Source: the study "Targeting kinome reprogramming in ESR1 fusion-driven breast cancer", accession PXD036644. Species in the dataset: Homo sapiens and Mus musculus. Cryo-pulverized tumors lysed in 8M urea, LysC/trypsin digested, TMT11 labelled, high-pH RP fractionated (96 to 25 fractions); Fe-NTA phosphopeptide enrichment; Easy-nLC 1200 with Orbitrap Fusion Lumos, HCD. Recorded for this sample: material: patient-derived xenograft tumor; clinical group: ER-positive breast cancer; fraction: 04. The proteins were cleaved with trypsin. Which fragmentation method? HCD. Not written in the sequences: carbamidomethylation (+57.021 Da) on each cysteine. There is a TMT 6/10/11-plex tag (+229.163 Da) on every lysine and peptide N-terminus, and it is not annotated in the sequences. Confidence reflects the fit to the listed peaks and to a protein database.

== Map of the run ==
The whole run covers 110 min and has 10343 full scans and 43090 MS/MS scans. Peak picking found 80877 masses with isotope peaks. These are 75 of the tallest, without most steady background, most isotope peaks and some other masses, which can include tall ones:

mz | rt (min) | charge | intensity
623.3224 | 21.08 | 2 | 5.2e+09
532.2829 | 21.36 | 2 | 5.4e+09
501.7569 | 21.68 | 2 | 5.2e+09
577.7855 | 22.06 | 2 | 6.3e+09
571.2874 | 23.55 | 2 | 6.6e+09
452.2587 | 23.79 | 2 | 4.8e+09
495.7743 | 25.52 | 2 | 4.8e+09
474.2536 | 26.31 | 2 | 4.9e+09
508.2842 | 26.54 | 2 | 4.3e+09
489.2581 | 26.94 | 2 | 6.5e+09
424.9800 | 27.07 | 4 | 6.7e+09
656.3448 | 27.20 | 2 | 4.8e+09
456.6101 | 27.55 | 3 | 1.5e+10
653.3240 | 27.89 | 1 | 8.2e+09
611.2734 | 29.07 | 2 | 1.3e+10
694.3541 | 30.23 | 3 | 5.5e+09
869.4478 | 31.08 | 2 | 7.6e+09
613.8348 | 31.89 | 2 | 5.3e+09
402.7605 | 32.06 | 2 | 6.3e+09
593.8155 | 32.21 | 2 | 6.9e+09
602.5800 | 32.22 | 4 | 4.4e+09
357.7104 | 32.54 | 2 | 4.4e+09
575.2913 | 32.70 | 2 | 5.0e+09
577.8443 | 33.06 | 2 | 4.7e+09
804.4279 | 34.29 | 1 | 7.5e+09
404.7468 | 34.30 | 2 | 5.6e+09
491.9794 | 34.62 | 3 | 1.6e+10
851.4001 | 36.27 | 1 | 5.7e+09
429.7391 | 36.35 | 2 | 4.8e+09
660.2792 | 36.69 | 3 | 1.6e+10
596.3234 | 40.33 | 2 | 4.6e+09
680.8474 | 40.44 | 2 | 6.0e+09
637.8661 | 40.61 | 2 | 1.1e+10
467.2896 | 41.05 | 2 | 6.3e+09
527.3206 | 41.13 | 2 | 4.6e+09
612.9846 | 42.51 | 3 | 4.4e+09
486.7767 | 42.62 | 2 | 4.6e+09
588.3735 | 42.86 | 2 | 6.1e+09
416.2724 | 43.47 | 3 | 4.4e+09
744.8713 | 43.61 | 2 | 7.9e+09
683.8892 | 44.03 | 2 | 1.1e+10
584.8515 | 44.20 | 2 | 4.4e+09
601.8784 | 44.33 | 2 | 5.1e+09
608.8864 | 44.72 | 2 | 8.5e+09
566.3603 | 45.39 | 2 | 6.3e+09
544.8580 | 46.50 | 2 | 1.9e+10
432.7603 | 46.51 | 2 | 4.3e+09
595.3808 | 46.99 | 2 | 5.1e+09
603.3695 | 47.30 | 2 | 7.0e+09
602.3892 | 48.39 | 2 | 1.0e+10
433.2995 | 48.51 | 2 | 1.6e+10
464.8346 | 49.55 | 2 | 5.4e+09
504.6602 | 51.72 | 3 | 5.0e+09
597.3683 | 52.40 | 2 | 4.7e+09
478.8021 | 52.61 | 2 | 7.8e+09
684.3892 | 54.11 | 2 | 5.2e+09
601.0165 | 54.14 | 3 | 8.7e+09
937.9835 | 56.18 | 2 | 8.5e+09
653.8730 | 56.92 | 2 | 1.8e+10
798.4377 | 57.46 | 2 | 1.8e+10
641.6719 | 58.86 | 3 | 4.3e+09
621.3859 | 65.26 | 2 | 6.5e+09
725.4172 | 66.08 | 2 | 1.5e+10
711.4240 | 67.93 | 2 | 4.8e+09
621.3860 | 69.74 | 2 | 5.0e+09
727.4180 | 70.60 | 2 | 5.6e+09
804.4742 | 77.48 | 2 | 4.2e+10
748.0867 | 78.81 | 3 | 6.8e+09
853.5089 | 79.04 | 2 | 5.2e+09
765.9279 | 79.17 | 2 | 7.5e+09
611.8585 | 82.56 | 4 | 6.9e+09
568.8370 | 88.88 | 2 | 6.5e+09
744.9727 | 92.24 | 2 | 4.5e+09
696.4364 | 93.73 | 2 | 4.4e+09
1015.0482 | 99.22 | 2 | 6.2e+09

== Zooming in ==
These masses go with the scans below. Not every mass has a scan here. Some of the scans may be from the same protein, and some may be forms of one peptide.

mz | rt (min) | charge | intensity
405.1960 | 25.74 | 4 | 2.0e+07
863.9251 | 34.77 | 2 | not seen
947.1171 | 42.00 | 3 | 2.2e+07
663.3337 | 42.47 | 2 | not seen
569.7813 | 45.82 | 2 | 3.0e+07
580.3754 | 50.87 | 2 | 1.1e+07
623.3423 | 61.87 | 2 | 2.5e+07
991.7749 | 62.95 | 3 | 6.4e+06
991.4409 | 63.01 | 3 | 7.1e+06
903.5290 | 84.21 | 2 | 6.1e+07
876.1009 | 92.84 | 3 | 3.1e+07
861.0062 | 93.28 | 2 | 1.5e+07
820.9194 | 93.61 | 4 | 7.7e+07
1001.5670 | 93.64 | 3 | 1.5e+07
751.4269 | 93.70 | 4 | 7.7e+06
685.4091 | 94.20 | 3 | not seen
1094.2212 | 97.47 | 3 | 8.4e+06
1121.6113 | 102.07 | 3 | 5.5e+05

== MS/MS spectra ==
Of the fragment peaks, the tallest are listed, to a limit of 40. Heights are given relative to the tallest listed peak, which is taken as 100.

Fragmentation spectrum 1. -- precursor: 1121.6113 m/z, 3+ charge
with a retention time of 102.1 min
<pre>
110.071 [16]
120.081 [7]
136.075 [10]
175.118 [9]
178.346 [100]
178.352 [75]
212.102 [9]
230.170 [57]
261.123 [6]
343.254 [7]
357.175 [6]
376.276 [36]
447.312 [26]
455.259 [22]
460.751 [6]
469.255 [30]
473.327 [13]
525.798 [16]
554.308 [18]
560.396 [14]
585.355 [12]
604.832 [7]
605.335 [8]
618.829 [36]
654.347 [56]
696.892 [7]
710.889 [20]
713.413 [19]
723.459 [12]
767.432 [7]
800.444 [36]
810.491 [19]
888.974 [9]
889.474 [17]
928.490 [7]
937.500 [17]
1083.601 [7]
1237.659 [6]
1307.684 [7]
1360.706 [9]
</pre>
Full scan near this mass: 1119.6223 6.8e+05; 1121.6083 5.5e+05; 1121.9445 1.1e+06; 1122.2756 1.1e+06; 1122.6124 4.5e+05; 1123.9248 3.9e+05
Interpreted peaks: 110.071 immonium H | 136.075 immonium Y | 230.170 whole tag | 357.175 internal IQD | 376.276 y1 | 447.312 y2 | 469.255 b6 2+ | 525.798 b7 2+ | 554.308 b8 2+ | 560.396 y3 | 585.355 b3 | 618.829 b9 2+ | 654.347 b10 2+ | 710.889 b11 2+ | 713.413 b4 | 723.459 y4 | 767.432 b12 2+ | 800.444 b5 | 810.491 y5 | 888.974 b14 2+ | 889.474 b14 2+ M+1 | 937.500 b6 | 1083.601 y7 | 1307.684 b10 | 1360.706 y9
Putative peptide: QNIQSHLGEALIQDLINYCLSYIAK [almost certain, 99%]
Protein: Phosphomannomutase 2 (PMM2, O15305, Homo sapiens)

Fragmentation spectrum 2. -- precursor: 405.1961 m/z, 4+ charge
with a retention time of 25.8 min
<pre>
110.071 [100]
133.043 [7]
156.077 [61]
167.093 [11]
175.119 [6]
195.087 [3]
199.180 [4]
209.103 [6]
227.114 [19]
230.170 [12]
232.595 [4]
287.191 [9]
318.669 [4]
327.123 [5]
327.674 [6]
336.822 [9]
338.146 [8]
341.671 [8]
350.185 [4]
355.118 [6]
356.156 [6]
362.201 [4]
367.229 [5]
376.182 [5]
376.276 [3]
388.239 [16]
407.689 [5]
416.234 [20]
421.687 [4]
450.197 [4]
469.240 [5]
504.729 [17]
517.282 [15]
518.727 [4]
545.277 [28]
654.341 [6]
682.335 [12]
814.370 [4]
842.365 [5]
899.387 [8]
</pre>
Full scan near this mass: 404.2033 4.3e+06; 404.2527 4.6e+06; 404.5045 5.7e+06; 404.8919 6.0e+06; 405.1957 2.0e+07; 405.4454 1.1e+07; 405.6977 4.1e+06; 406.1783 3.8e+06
Interpreted peaks: 110.071 immonium H | 133.043 immonium C(cam) | 156.077 y1 | 167.093 internal GH-CO | 195.087 internal GH | 209.103 y2-H2O | 227.114 y2 | 230.170 whole tag | 287.191 b1 | 338.146 y3-H2O | 341.671 b4 2+ | 355.118 internal HCG | 356.156 y3 | 388.239 a2 | 416.234 b2 | 421.687 b5 2+ | 450.197 b6 2+ | 469.240 y4 | 517.282 a3 | 518.727 b7 2+ | 545.277 b3 | 654.341 a4 | 682.335 b4 | 814.370 a5 | 842.365 b5 | 899.387 b6
Putative peptide: GEEHCGHLIEAH [almost certain, 99%]
Protein: Cytochrome c oxidase copper chaperone (COX17, Q14061, Homo sapiens)

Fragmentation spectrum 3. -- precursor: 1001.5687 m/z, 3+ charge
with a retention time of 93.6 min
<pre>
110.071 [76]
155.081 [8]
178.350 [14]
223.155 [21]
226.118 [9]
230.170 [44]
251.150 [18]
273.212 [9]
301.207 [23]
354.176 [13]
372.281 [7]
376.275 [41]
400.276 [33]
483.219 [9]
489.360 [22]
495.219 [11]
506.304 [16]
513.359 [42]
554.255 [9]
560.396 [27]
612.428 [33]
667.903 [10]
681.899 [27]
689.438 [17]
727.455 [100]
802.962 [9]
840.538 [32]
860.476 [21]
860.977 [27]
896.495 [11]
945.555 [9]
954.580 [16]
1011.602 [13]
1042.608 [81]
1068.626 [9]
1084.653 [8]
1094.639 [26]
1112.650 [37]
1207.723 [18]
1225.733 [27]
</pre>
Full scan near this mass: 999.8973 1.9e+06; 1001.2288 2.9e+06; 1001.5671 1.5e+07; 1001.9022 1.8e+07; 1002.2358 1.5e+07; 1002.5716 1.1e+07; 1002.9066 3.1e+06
Interpreted peaks: 110.071 immonium H | 155.081 internal PG | 223.155 internal LH-CO | 226.118 internal PGA | 230.170 whole tag | 251.150 internal LH | 273.212 a1 | 301.207 b1 | 354.176 internal PGAQ | 372.281 a2 | 376.275 y1 | 400.276 b2 | 483.219 internal PGAQE | 489.360 y2 | 495.219 internal HIED | 513.359 b3 | 554.255 internal PGAQEA | 560.396 y3 | 612.428 b4 | 681.899 b11 2+ | 689.438 y4 | 727.455 b5 | 802.962 b13 2+ | 840.538 b6 | 860.476 b14 2+ | 860.977 b14 2+ M+1 | 945.555 y7 | 954.580 b7 | 1011.602 b8 | 1042.608 y8 | 1084.653 a9 | 1094.639 b9-H2O | 1112.650 b9 | 1207.723 b10-H2O | 1225.733 b10
Putative peptide: AVLVDLNGTLHIEDAAVPGAQEALK [almost certain, 99%]
Protein: Haloacid dehalogenase-like hydrolase domain-containing protein 2 (Hdhd2, Q3UGR5, Mus musculus)

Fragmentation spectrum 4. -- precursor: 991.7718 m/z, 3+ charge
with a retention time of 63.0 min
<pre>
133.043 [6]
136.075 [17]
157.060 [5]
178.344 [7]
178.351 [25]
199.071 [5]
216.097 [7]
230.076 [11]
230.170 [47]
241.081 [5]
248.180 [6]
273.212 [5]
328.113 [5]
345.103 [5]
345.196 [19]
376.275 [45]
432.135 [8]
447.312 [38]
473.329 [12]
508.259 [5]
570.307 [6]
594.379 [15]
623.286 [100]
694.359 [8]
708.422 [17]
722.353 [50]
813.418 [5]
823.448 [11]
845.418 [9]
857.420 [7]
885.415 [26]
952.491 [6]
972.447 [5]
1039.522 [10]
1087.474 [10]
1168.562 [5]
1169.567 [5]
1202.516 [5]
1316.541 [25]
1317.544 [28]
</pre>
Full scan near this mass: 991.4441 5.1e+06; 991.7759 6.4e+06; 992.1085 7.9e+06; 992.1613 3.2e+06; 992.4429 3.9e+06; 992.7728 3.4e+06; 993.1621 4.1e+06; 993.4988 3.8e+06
Interpreted peaks: 133.043 immonium C(cam) | 136.075 immonium Y | 216.097 internal SQ | 230.076 internal DN | 230.170 whole tag | 345.103 internal DND | 345.196 b1 | 376.275 y1 | 432.135 internal SDND | 447.312 y2 | 508.259 b2 | 594.379 y3 | 623.286 b3 | 694.359 a4 | 708.422 y4 | 722.353 b4 | 823.448 y5 | 857.420 a5 | 885.415 b5 | 952.491 y6 | 972.447 b6 | 1039.522 y7 | 1087.474 b7 | 1168.562 y8 | 1169.567 y8 M+1 | 1316.541 b9 | 1317.544 b9 M+1
Putative peptide: DYDVYSDNDICSQESEDNFAK isolated at M+1 [about even, 45%]; or DYDVYSDN[+0.9840]DICSQESEDNFAK [less likely, 35%]; or DYDVYSDNDICSQ[+0.9840]ESEDNFAK [less likely, 5%]
Protein: Zinc finger CCCH domain-containing protein 8 (ZC3H8, Q8N5P1, Homo sapiens)

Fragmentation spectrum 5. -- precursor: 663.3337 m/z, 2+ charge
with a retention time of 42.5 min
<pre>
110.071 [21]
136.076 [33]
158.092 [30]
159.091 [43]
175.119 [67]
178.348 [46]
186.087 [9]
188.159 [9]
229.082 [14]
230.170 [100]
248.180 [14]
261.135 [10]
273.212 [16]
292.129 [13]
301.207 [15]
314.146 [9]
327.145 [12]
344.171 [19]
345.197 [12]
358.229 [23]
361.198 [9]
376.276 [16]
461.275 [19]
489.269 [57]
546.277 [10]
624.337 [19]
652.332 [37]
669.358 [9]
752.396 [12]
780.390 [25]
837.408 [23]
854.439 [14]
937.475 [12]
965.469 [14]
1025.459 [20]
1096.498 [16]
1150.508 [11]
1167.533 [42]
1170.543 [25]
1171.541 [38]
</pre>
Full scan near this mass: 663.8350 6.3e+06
Interpreted peaks: 136.076 immonium Y | 158.092 y1-NH3 | 159.091 immonium W | 175.119 y1 | 186.087 internal QG | 230.170 whole tag | 273.212 a1 | 292.129 internal YQ | 301.207 b1 | 314.146 internal QGQ | 344.171 y2-NH3 | 358.229 b2 | 361.198 y2 | 461.275 a3 | 489.269 b3 | 546.277 y4 | 624.337 a4 | 652.332 b4 | 752.396 a5 | 780.390 b5 | 837.408 b6 | 937.475 a7 | 965.469 b7 | 1025.459 y8
Putative peptide: AGMYQGQWR [almost certain, 99%]
Protein: Protein ILRUN (ILRUN, Q9H6K1, Homo sapiens)

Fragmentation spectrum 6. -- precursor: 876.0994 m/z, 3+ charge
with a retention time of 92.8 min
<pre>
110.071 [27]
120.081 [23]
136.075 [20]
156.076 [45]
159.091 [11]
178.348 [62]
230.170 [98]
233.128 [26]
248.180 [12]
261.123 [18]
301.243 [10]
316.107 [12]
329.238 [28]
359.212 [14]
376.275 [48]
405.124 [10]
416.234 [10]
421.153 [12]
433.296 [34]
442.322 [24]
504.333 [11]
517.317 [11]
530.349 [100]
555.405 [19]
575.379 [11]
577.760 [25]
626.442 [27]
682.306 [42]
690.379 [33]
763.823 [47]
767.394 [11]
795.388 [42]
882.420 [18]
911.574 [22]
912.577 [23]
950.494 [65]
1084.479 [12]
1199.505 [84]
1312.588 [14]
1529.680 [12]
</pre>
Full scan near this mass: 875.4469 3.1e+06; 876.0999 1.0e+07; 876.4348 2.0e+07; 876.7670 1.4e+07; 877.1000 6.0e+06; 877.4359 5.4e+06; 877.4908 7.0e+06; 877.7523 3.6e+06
Interpreted peaks: 120.081 immonium F | 136.075 immonium Y | 230.170 whole tag | 359.212 b1 | 376.275 y1 | 421.153 internal PYC | 433.296 y2 | 530.349 y3 | 682.306 b3 | 690.379 y4 | 767.394 a4 | 795.388 b4 | 950.494 y6
Putative peptide: EYCITSDDLFSLPYCPGK isolated at M+3 [highly likely, 90%]
Protein: Thioredoxin reductase 3 (TXNRD3, Q86VQ6, Homo sapiens)

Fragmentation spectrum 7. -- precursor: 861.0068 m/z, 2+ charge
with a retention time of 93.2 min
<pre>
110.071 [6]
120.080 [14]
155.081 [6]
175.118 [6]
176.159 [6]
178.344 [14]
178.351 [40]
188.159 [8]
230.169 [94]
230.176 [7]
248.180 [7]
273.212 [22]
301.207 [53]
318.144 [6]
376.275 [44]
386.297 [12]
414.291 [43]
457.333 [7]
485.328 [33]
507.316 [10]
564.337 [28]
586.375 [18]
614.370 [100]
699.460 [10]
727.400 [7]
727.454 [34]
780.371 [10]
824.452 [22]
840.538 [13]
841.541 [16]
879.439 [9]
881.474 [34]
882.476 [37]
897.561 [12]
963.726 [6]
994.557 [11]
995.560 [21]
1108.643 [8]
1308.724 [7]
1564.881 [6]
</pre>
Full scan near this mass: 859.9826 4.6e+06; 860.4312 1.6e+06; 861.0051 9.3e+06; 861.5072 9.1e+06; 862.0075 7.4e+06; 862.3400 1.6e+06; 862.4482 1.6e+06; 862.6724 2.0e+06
Interpreted peaks: 155.081 internal GP | 230.169 whole tag | 273.212 a1 | 301.207 b1 | 318.144 internal GPY | 376.275 y1 | 386.297 a2 | 414.291 b2 | 457.333 a3 | 485.328 b3 | 507.316 y2 | 564.337 y3 | 586.375 a4 | 614.370 b4 | 699.460 a5 | 727.400 y4 | 727.454 b5 | 824.452 y5 | 840.538 b6 | 881.474 y6 | 882.476 y6 M+1 | 897.561 b7 | 994.557 y7
Putative peptide: ALAEILGPYGMK [more likely than not, 65%]; or ALAELLGPYGMK [less likely, 35%]
These differ only by I and L, which have the same mass.
Protein: Nck-associated protein 1-like (Nckap1l, Q8K1X4, Mus musculus)

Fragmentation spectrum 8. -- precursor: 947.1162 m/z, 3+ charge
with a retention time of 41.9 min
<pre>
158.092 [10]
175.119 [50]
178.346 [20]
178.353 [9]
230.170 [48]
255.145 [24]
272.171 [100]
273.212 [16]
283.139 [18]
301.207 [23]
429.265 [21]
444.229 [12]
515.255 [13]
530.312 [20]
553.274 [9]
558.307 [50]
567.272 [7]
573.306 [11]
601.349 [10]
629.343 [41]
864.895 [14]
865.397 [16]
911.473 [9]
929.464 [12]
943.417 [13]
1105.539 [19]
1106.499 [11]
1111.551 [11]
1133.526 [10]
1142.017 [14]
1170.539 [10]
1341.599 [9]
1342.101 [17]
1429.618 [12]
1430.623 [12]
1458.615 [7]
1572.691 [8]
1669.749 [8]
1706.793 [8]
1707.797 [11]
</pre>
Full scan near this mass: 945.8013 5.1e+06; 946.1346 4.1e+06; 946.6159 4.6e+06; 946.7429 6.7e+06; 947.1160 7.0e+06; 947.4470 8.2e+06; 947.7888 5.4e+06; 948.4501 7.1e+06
Interpreted peaks: 158.092 y1-NH3 | 175.119 y1 | 230.170 whole tag | 255.145 y2-NH3 | 272.171 y2 | 273.212 a1 | 283.139 internal PGQ | 301.207 b1 | 429.265 b2 | 515.255 y4 | 530.312 a3 | 558.307 b3 | 601.349 a4 | 629.343 b4 | 911.473 b7 | 943.417 y9 | 1105.539 a9 | 1133.526 b9 | 1170.539 y11 | 1706.793 y17 | 1707.797 y17 M+1
Putative peptide: AQEAPGQAEPPAAAEVQGAGNENEPR and a sodium ion in place of a proton (+21.982 Da), position not fixed by the fragments [about even, 40%]; or something unlisted [about even, 60%]
Protein: Na(+)/H(+) exchange regulatory cofactor NHE-RF1 (NHERF1, O14745, Homo sapiens), if the peptide is right

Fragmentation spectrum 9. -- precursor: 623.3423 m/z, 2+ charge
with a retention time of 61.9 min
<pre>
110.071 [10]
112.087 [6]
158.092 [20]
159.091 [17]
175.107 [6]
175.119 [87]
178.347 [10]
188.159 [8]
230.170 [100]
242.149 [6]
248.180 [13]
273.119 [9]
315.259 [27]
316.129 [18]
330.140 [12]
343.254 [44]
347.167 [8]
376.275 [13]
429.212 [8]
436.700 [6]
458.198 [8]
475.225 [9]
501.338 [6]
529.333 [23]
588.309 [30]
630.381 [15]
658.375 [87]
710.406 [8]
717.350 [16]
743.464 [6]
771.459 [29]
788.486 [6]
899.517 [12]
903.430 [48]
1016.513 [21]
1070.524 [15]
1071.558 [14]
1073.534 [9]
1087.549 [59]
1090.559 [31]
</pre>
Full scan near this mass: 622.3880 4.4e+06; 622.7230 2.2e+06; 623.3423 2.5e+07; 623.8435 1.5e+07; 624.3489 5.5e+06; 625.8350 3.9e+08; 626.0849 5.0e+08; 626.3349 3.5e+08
Interpreted peaks: 112.087 immonium R-NH3 | 158.092 y1-NH3 | 159.091 immonium W | 175.119 y1 | 230.170 whole tag | 242.149 internal LQ | 273.119 y2-NH3 | 315.259 a1 | 316.129 internal WE | 330.140 y3-NH3 | 343.254 b1 | 347.167 y3 | 429.212 internal WEL | 458.198 y4-NH3 | 475.225 y4 | 501.338 a2 | 529.333 b2 | 588.309 y5 | 630.381 a3 | 658.375 b3 | 717.350 y6 | 743.464 a4 | 771.459 b4 | 899.517 b5 | 903.430 y7 | 1071.558 b7
Putative peptide: LWELQGDR [almost certain, 99%]
Protein: UMP-CMP kinase 2, mitochondrial (Cmpk2, Q3U5Q7, Mus musculus)

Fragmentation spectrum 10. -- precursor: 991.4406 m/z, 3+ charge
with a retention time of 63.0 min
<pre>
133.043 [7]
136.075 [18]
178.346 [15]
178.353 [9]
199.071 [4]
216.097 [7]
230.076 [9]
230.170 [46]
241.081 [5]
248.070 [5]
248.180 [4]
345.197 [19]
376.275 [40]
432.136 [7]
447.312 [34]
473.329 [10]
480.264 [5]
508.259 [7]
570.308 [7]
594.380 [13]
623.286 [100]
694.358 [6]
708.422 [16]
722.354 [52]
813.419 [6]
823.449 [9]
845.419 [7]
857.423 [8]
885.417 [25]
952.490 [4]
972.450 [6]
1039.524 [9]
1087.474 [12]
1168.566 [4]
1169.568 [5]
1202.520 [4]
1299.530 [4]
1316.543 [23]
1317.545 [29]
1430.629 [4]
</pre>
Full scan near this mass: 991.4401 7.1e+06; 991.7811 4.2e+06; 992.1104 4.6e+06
Interpreted peaks: 133.043 immonium C(cam) | 136.075 immonium Y | 216.097 internal SQ | 230.076 internal DN | 230.170 whole tag | 248.070 internal CS | 345.197 b1 | 376.275 y1 | 432.136 internal SDND | 447.312 y2 | 480.264 a2 | 508.259 b2 | 594.380 y3 | 623.286 b3 | 694.358 a4 | 708.422 y4 | 722.354 b4 | 823.449 y5 | 857.423 a5 | 885.417 b5 | 952.490 y6 | 972.450 b6 | 1039.524 y7 | 1087.474 b7 | 1168.566 y8 | 1169.568 y8 M+1 | 1299.530 b9-NH3 | 1316.543 b9 | 1317.545 b9 M+1
Putative peptide: DYDVYSDNDICSQESEDNFAK [almost certain, 99%]
Protein: Zinc finger CCCH domain-containing protein 8 (ZC3H8, Q8N5P1, Homo sapiens)

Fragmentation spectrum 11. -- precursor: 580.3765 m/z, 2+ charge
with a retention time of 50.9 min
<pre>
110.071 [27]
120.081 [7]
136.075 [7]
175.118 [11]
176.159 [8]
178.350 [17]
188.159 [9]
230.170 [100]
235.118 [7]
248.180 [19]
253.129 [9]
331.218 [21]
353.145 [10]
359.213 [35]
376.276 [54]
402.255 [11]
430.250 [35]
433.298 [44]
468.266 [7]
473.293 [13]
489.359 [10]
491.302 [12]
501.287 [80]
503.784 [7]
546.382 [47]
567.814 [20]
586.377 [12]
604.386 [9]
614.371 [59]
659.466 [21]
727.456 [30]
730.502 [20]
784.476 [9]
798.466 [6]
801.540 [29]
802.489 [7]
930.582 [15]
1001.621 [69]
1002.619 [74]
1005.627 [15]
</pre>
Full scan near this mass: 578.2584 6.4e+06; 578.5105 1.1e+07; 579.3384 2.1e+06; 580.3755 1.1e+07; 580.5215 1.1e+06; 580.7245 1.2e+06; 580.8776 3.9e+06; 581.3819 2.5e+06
Interpreted peaks: 230.170 whole tag | 331.218 a1 | 359.213 b1 | 376.276 y1 | 402.255 a2 | 430.250 b2 | 433.298 y2 | 473.293 a3 | 501.287 b3 | 546.382 y3 | 586.377 a4 | 614.371 b4 | 659.466 y4 | 727.456 b5 | 730.502 y5 | 784.476 b6 | 801.540 y6
Putative peptide: EAAILGK [almost certain, 99%]
Protein: Thioredoxin reductase 3 (TXNRD3, Q86VQ6, Homo sapiens)

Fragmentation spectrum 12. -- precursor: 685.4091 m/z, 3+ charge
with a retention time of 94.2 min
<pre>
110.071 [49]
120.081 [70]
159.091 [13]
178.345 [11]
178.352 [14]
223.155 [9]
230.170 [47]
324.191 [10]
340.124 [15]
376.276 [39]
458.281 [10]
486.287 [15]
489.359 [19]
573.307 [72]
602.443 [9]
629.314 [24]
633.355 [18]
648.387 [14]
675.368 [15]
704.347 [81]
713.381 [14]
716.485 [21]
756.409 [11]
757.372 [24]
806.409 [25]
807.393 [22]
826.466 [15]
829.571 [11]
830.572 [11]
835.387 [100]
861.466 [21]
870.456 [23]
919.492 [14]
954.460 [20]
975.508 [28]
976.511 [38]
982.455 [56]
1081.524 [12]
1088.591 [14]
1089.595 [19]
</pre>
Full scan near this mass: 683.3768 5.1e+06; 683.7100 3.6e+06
Interpreted peaks: 110.071 immonium H | 120.081 immonium F | 230.170 whole tag | 376.276 y1 | 486.287 b3 | 489.359 y2 | 602.443 y3 | 633.355 b4 | 716.485 y4 | 829.571 y5 | 830.572 y5 M+1 | 861.466 b6 | 975.508 b7 | 1088.591 b8
Putative peptide: AGQFLDNLHINLLK [about even, 50%]; or AGQFLDNIHINLLK [about even, 50%]
These differ only by I and L, which have the same mass.
Protein: UDP-glucose:glycoprotein glucosyltransferase 2 (UGGT2, Q9NYU1, Homo sapiens)

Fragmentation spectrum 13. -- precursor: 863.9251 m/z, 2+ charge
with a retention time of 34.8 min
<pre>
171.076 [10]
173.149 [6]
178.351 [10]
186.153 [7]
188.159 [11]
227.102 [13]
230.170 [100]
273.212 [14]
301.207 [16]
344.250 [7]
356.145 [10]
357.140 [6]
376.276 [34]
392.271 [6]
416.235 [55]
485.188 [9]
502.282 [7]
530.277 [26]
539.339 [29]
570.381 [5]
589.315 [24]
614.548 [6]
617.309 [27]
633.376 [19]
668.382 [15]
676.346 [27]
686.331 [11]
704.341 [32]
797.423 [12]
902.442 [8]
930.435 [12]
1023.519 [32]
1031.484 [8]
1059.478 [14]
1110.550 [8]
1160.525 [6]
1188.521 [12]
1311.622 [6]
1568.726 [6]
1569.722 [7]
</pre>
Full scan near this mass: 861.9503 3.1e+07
Interpreted peaks: 227.102 internal PE | 230.170 whole tag | 273.212 a1 | 301.207 b1 | 356.145 internal PEE | 376.276 y1 | 416.235 b2 | 485.188 internal PEEE | 502.282 a3 | 530.277 b3 | 539.339 y2 | 589.315 a4 | 617.309 b4 | 668.382 y3 | 676.346 a5 | 686.331 b5-H2O | 704.341 b5 | 797.423 y4 | 902.442 a7 | 930.435 b7 | 1023.519 y6 | 1031.484 a8 | 1059.478 b8 | 1110.550 y7 | 1160.525 a9 | 1188.521 b9 | 1311.622 y9
Putative peptide: ADNSSPEEEYK [almost certain, 99%]
Protein: Nck-associated protein 1-like (Nckap1l, Q8K1X4, Mus musculus)

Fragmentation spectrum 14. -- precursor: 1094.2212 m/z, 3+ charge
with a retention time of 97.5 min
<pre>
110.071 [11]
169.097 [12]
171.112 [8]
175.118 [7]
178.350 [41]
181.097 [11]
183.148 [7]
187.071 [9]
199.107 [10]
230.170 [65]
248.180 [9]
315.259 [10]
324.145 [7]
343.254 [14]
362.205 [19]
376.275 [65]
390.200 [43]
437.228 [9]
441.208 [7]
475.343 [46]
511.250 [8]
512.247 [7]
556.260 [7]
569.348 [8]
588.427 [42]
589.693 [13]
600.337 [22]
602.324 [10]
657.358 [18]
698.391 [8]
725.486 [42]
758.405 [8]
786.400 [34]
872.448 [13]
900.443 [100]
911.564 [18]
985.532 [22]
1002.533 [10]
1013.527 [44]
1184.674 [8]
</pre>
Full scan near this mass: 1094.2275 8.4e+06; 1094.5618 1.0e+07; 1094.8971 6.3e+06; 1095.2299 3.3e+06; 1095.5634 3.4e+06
Interpreted peaks: 110.071 immonium H | 171.112 internal LG | 181.097 internal PT-H2O | 187.071 internal GE | 199.107 internal PT | 230.170 whole tag | 324.145 internal WH | 362.205 a1 | 376.275 y1 | 390.200 b1 | 437.228 internal LWH | 475.343 y2 | 511.250 internal PLGEN | 556.260 internal PTLED | 588.427 y3 | 600.337 b3 | 657.358 b4 | 725.486 y4 | 758.405 a5 | 786.400 b5 | 872.448 a6 | 900.443 b6 | 911.564 y5 | 985.532 a7 | 1013.527 b7 | 1184.674 y7
Putative peptide: CPLGENIPTLEDGEEGGVCLWHLVK [highly likely, 90%]
Protein: Plexin-B3 (PLXNB3, Q9ULL4, Homo sapiens)

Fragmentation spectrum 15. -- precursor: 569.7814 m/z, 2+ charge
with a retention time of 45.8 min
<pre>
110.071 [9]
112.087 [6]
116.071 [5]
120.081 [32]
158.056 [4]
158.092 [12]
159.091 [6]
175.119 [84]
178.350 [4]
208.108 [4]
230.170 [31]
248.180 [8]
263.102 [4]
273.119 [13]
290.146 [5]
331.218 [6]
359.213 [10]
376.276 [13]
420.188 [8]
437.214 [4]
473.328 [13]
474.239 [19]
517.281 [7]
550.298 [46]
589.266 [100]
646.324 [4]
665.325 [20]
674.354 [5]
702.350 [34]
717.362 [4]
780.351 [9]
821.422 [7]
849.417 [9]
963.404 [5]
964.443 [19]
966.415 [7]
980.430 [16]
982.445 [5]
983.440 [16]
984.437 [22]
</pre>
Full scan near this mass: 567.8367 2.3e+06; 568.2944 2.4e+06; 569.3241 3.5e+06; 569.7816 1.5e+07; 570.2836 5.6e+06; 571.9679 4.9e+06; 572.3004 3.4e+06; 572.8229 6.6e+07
Interpreted peaks: 112.087 immonium R-NH3 | 120.081 immonium F | 158.092 y1-NH3 | 175.119 y1 | 230.170 whole tag | 263.102 internal FD | 273.119 y2-NH3 | 290.146 y2 | 331.218 a1 | 359.213 b1 | 420.188 y3-NH3 | 437.214 y3 | 474.239 b2 | 550.298 y4 | 589.266 b3 | 665.325 y5 | 674.354 a4 | 702.350 b4 | 780.351 y6 | 821.422 a5 | 849.417 b5 | 964.443 b6
Putative peptide: EDDLFDR [almost certain, 99%]
Protein: DNA topoisomerase 1 (TOP1, P11387, Homo sapiens)

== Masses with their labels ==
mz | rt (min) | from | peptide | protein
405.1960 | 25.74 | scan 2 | GEEHCGHLIEAH | COX17
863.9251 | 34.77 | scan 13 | ADNSSPEEEYK | Nckap1l
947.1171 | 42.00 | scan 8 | AQEAPGQAEPPAAAEVQGAGNENEPR, carrying a sodium ion in place of a proton (+21.982 Da) at an undetermined site (only a guess) | NHERF1, if the peptide is right
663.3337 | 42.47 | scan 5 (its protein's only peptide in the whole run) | AGMYQGQWR | ILRUN (rests on one peptide)
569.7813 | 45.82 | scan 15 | EDDLFDR | TOP1
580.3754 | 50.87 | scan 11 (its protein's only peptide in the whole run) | EAAILGK | TXNRD3 (rests on one peptide)
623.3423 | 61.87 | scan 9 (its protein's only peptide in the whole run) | LWELQGDR | Cmpk2 (rests on one peptide)
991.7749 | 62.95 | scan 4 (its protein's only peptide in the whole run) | DYDVYSDNDICSQESEDNFAK isolated at M+1 (modification uncertain) | ZC3H8 (rests on one peptide)
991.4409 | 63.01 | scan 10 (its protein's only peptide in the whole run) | DYDVYSDNDICSQESEDNFAK | ZC3H8 (rests on one peptide)
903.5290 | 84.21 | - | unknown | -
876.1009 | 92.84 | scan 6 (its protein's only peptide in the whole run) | EYCITSDDLFSLPYCPGK isolated at M+3 | TXNRD3 (rests on one peptide)
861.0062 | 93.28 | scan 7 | ALAEILGPYGMK (I or L uncertain) | Nckap1l
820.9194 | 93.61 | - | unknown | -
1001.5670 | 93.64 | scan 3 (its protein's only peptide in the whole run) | AVLVDLNGTLHIEDAAVPGAQEALK | Hdhd2 (rests on one peptide)
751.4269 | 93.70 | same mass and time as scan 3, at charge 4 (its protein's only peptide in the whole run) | AVLVDLNGTLHIEDAAVPGAQEALK | Hdhd2 (rests on one peptide)
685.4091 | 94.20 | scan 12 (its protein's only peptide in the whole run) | AGQFLDNLHINLLK (I or L uncertain) | UGGT2 (rests on one peptide)
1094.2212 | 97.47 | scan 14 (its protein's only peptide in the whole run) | CPLGENIPTLEDGEEGGVCLWHLVK | PLXNB3 (rests on one peptide)
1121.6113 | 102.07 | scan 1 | QNIQSHLGEALIQDLINYCLSYIAK | PMM2

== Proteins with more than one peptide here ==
- Scans 6 and 11: 2 peptides of Thioredoxin reductase 3 (TXNRD3, Q86VQ6, Homo sapiens). These scans cover residues 174-180 and 319-336 of its 643 residues.
- Scans 7 and 13: 2 peptides of Nck-associated protein 1-like (Nckap1l, Q8K1X4, Mus musculus). These scans cover residues 839-850 and 985-995 of its 1134 residues.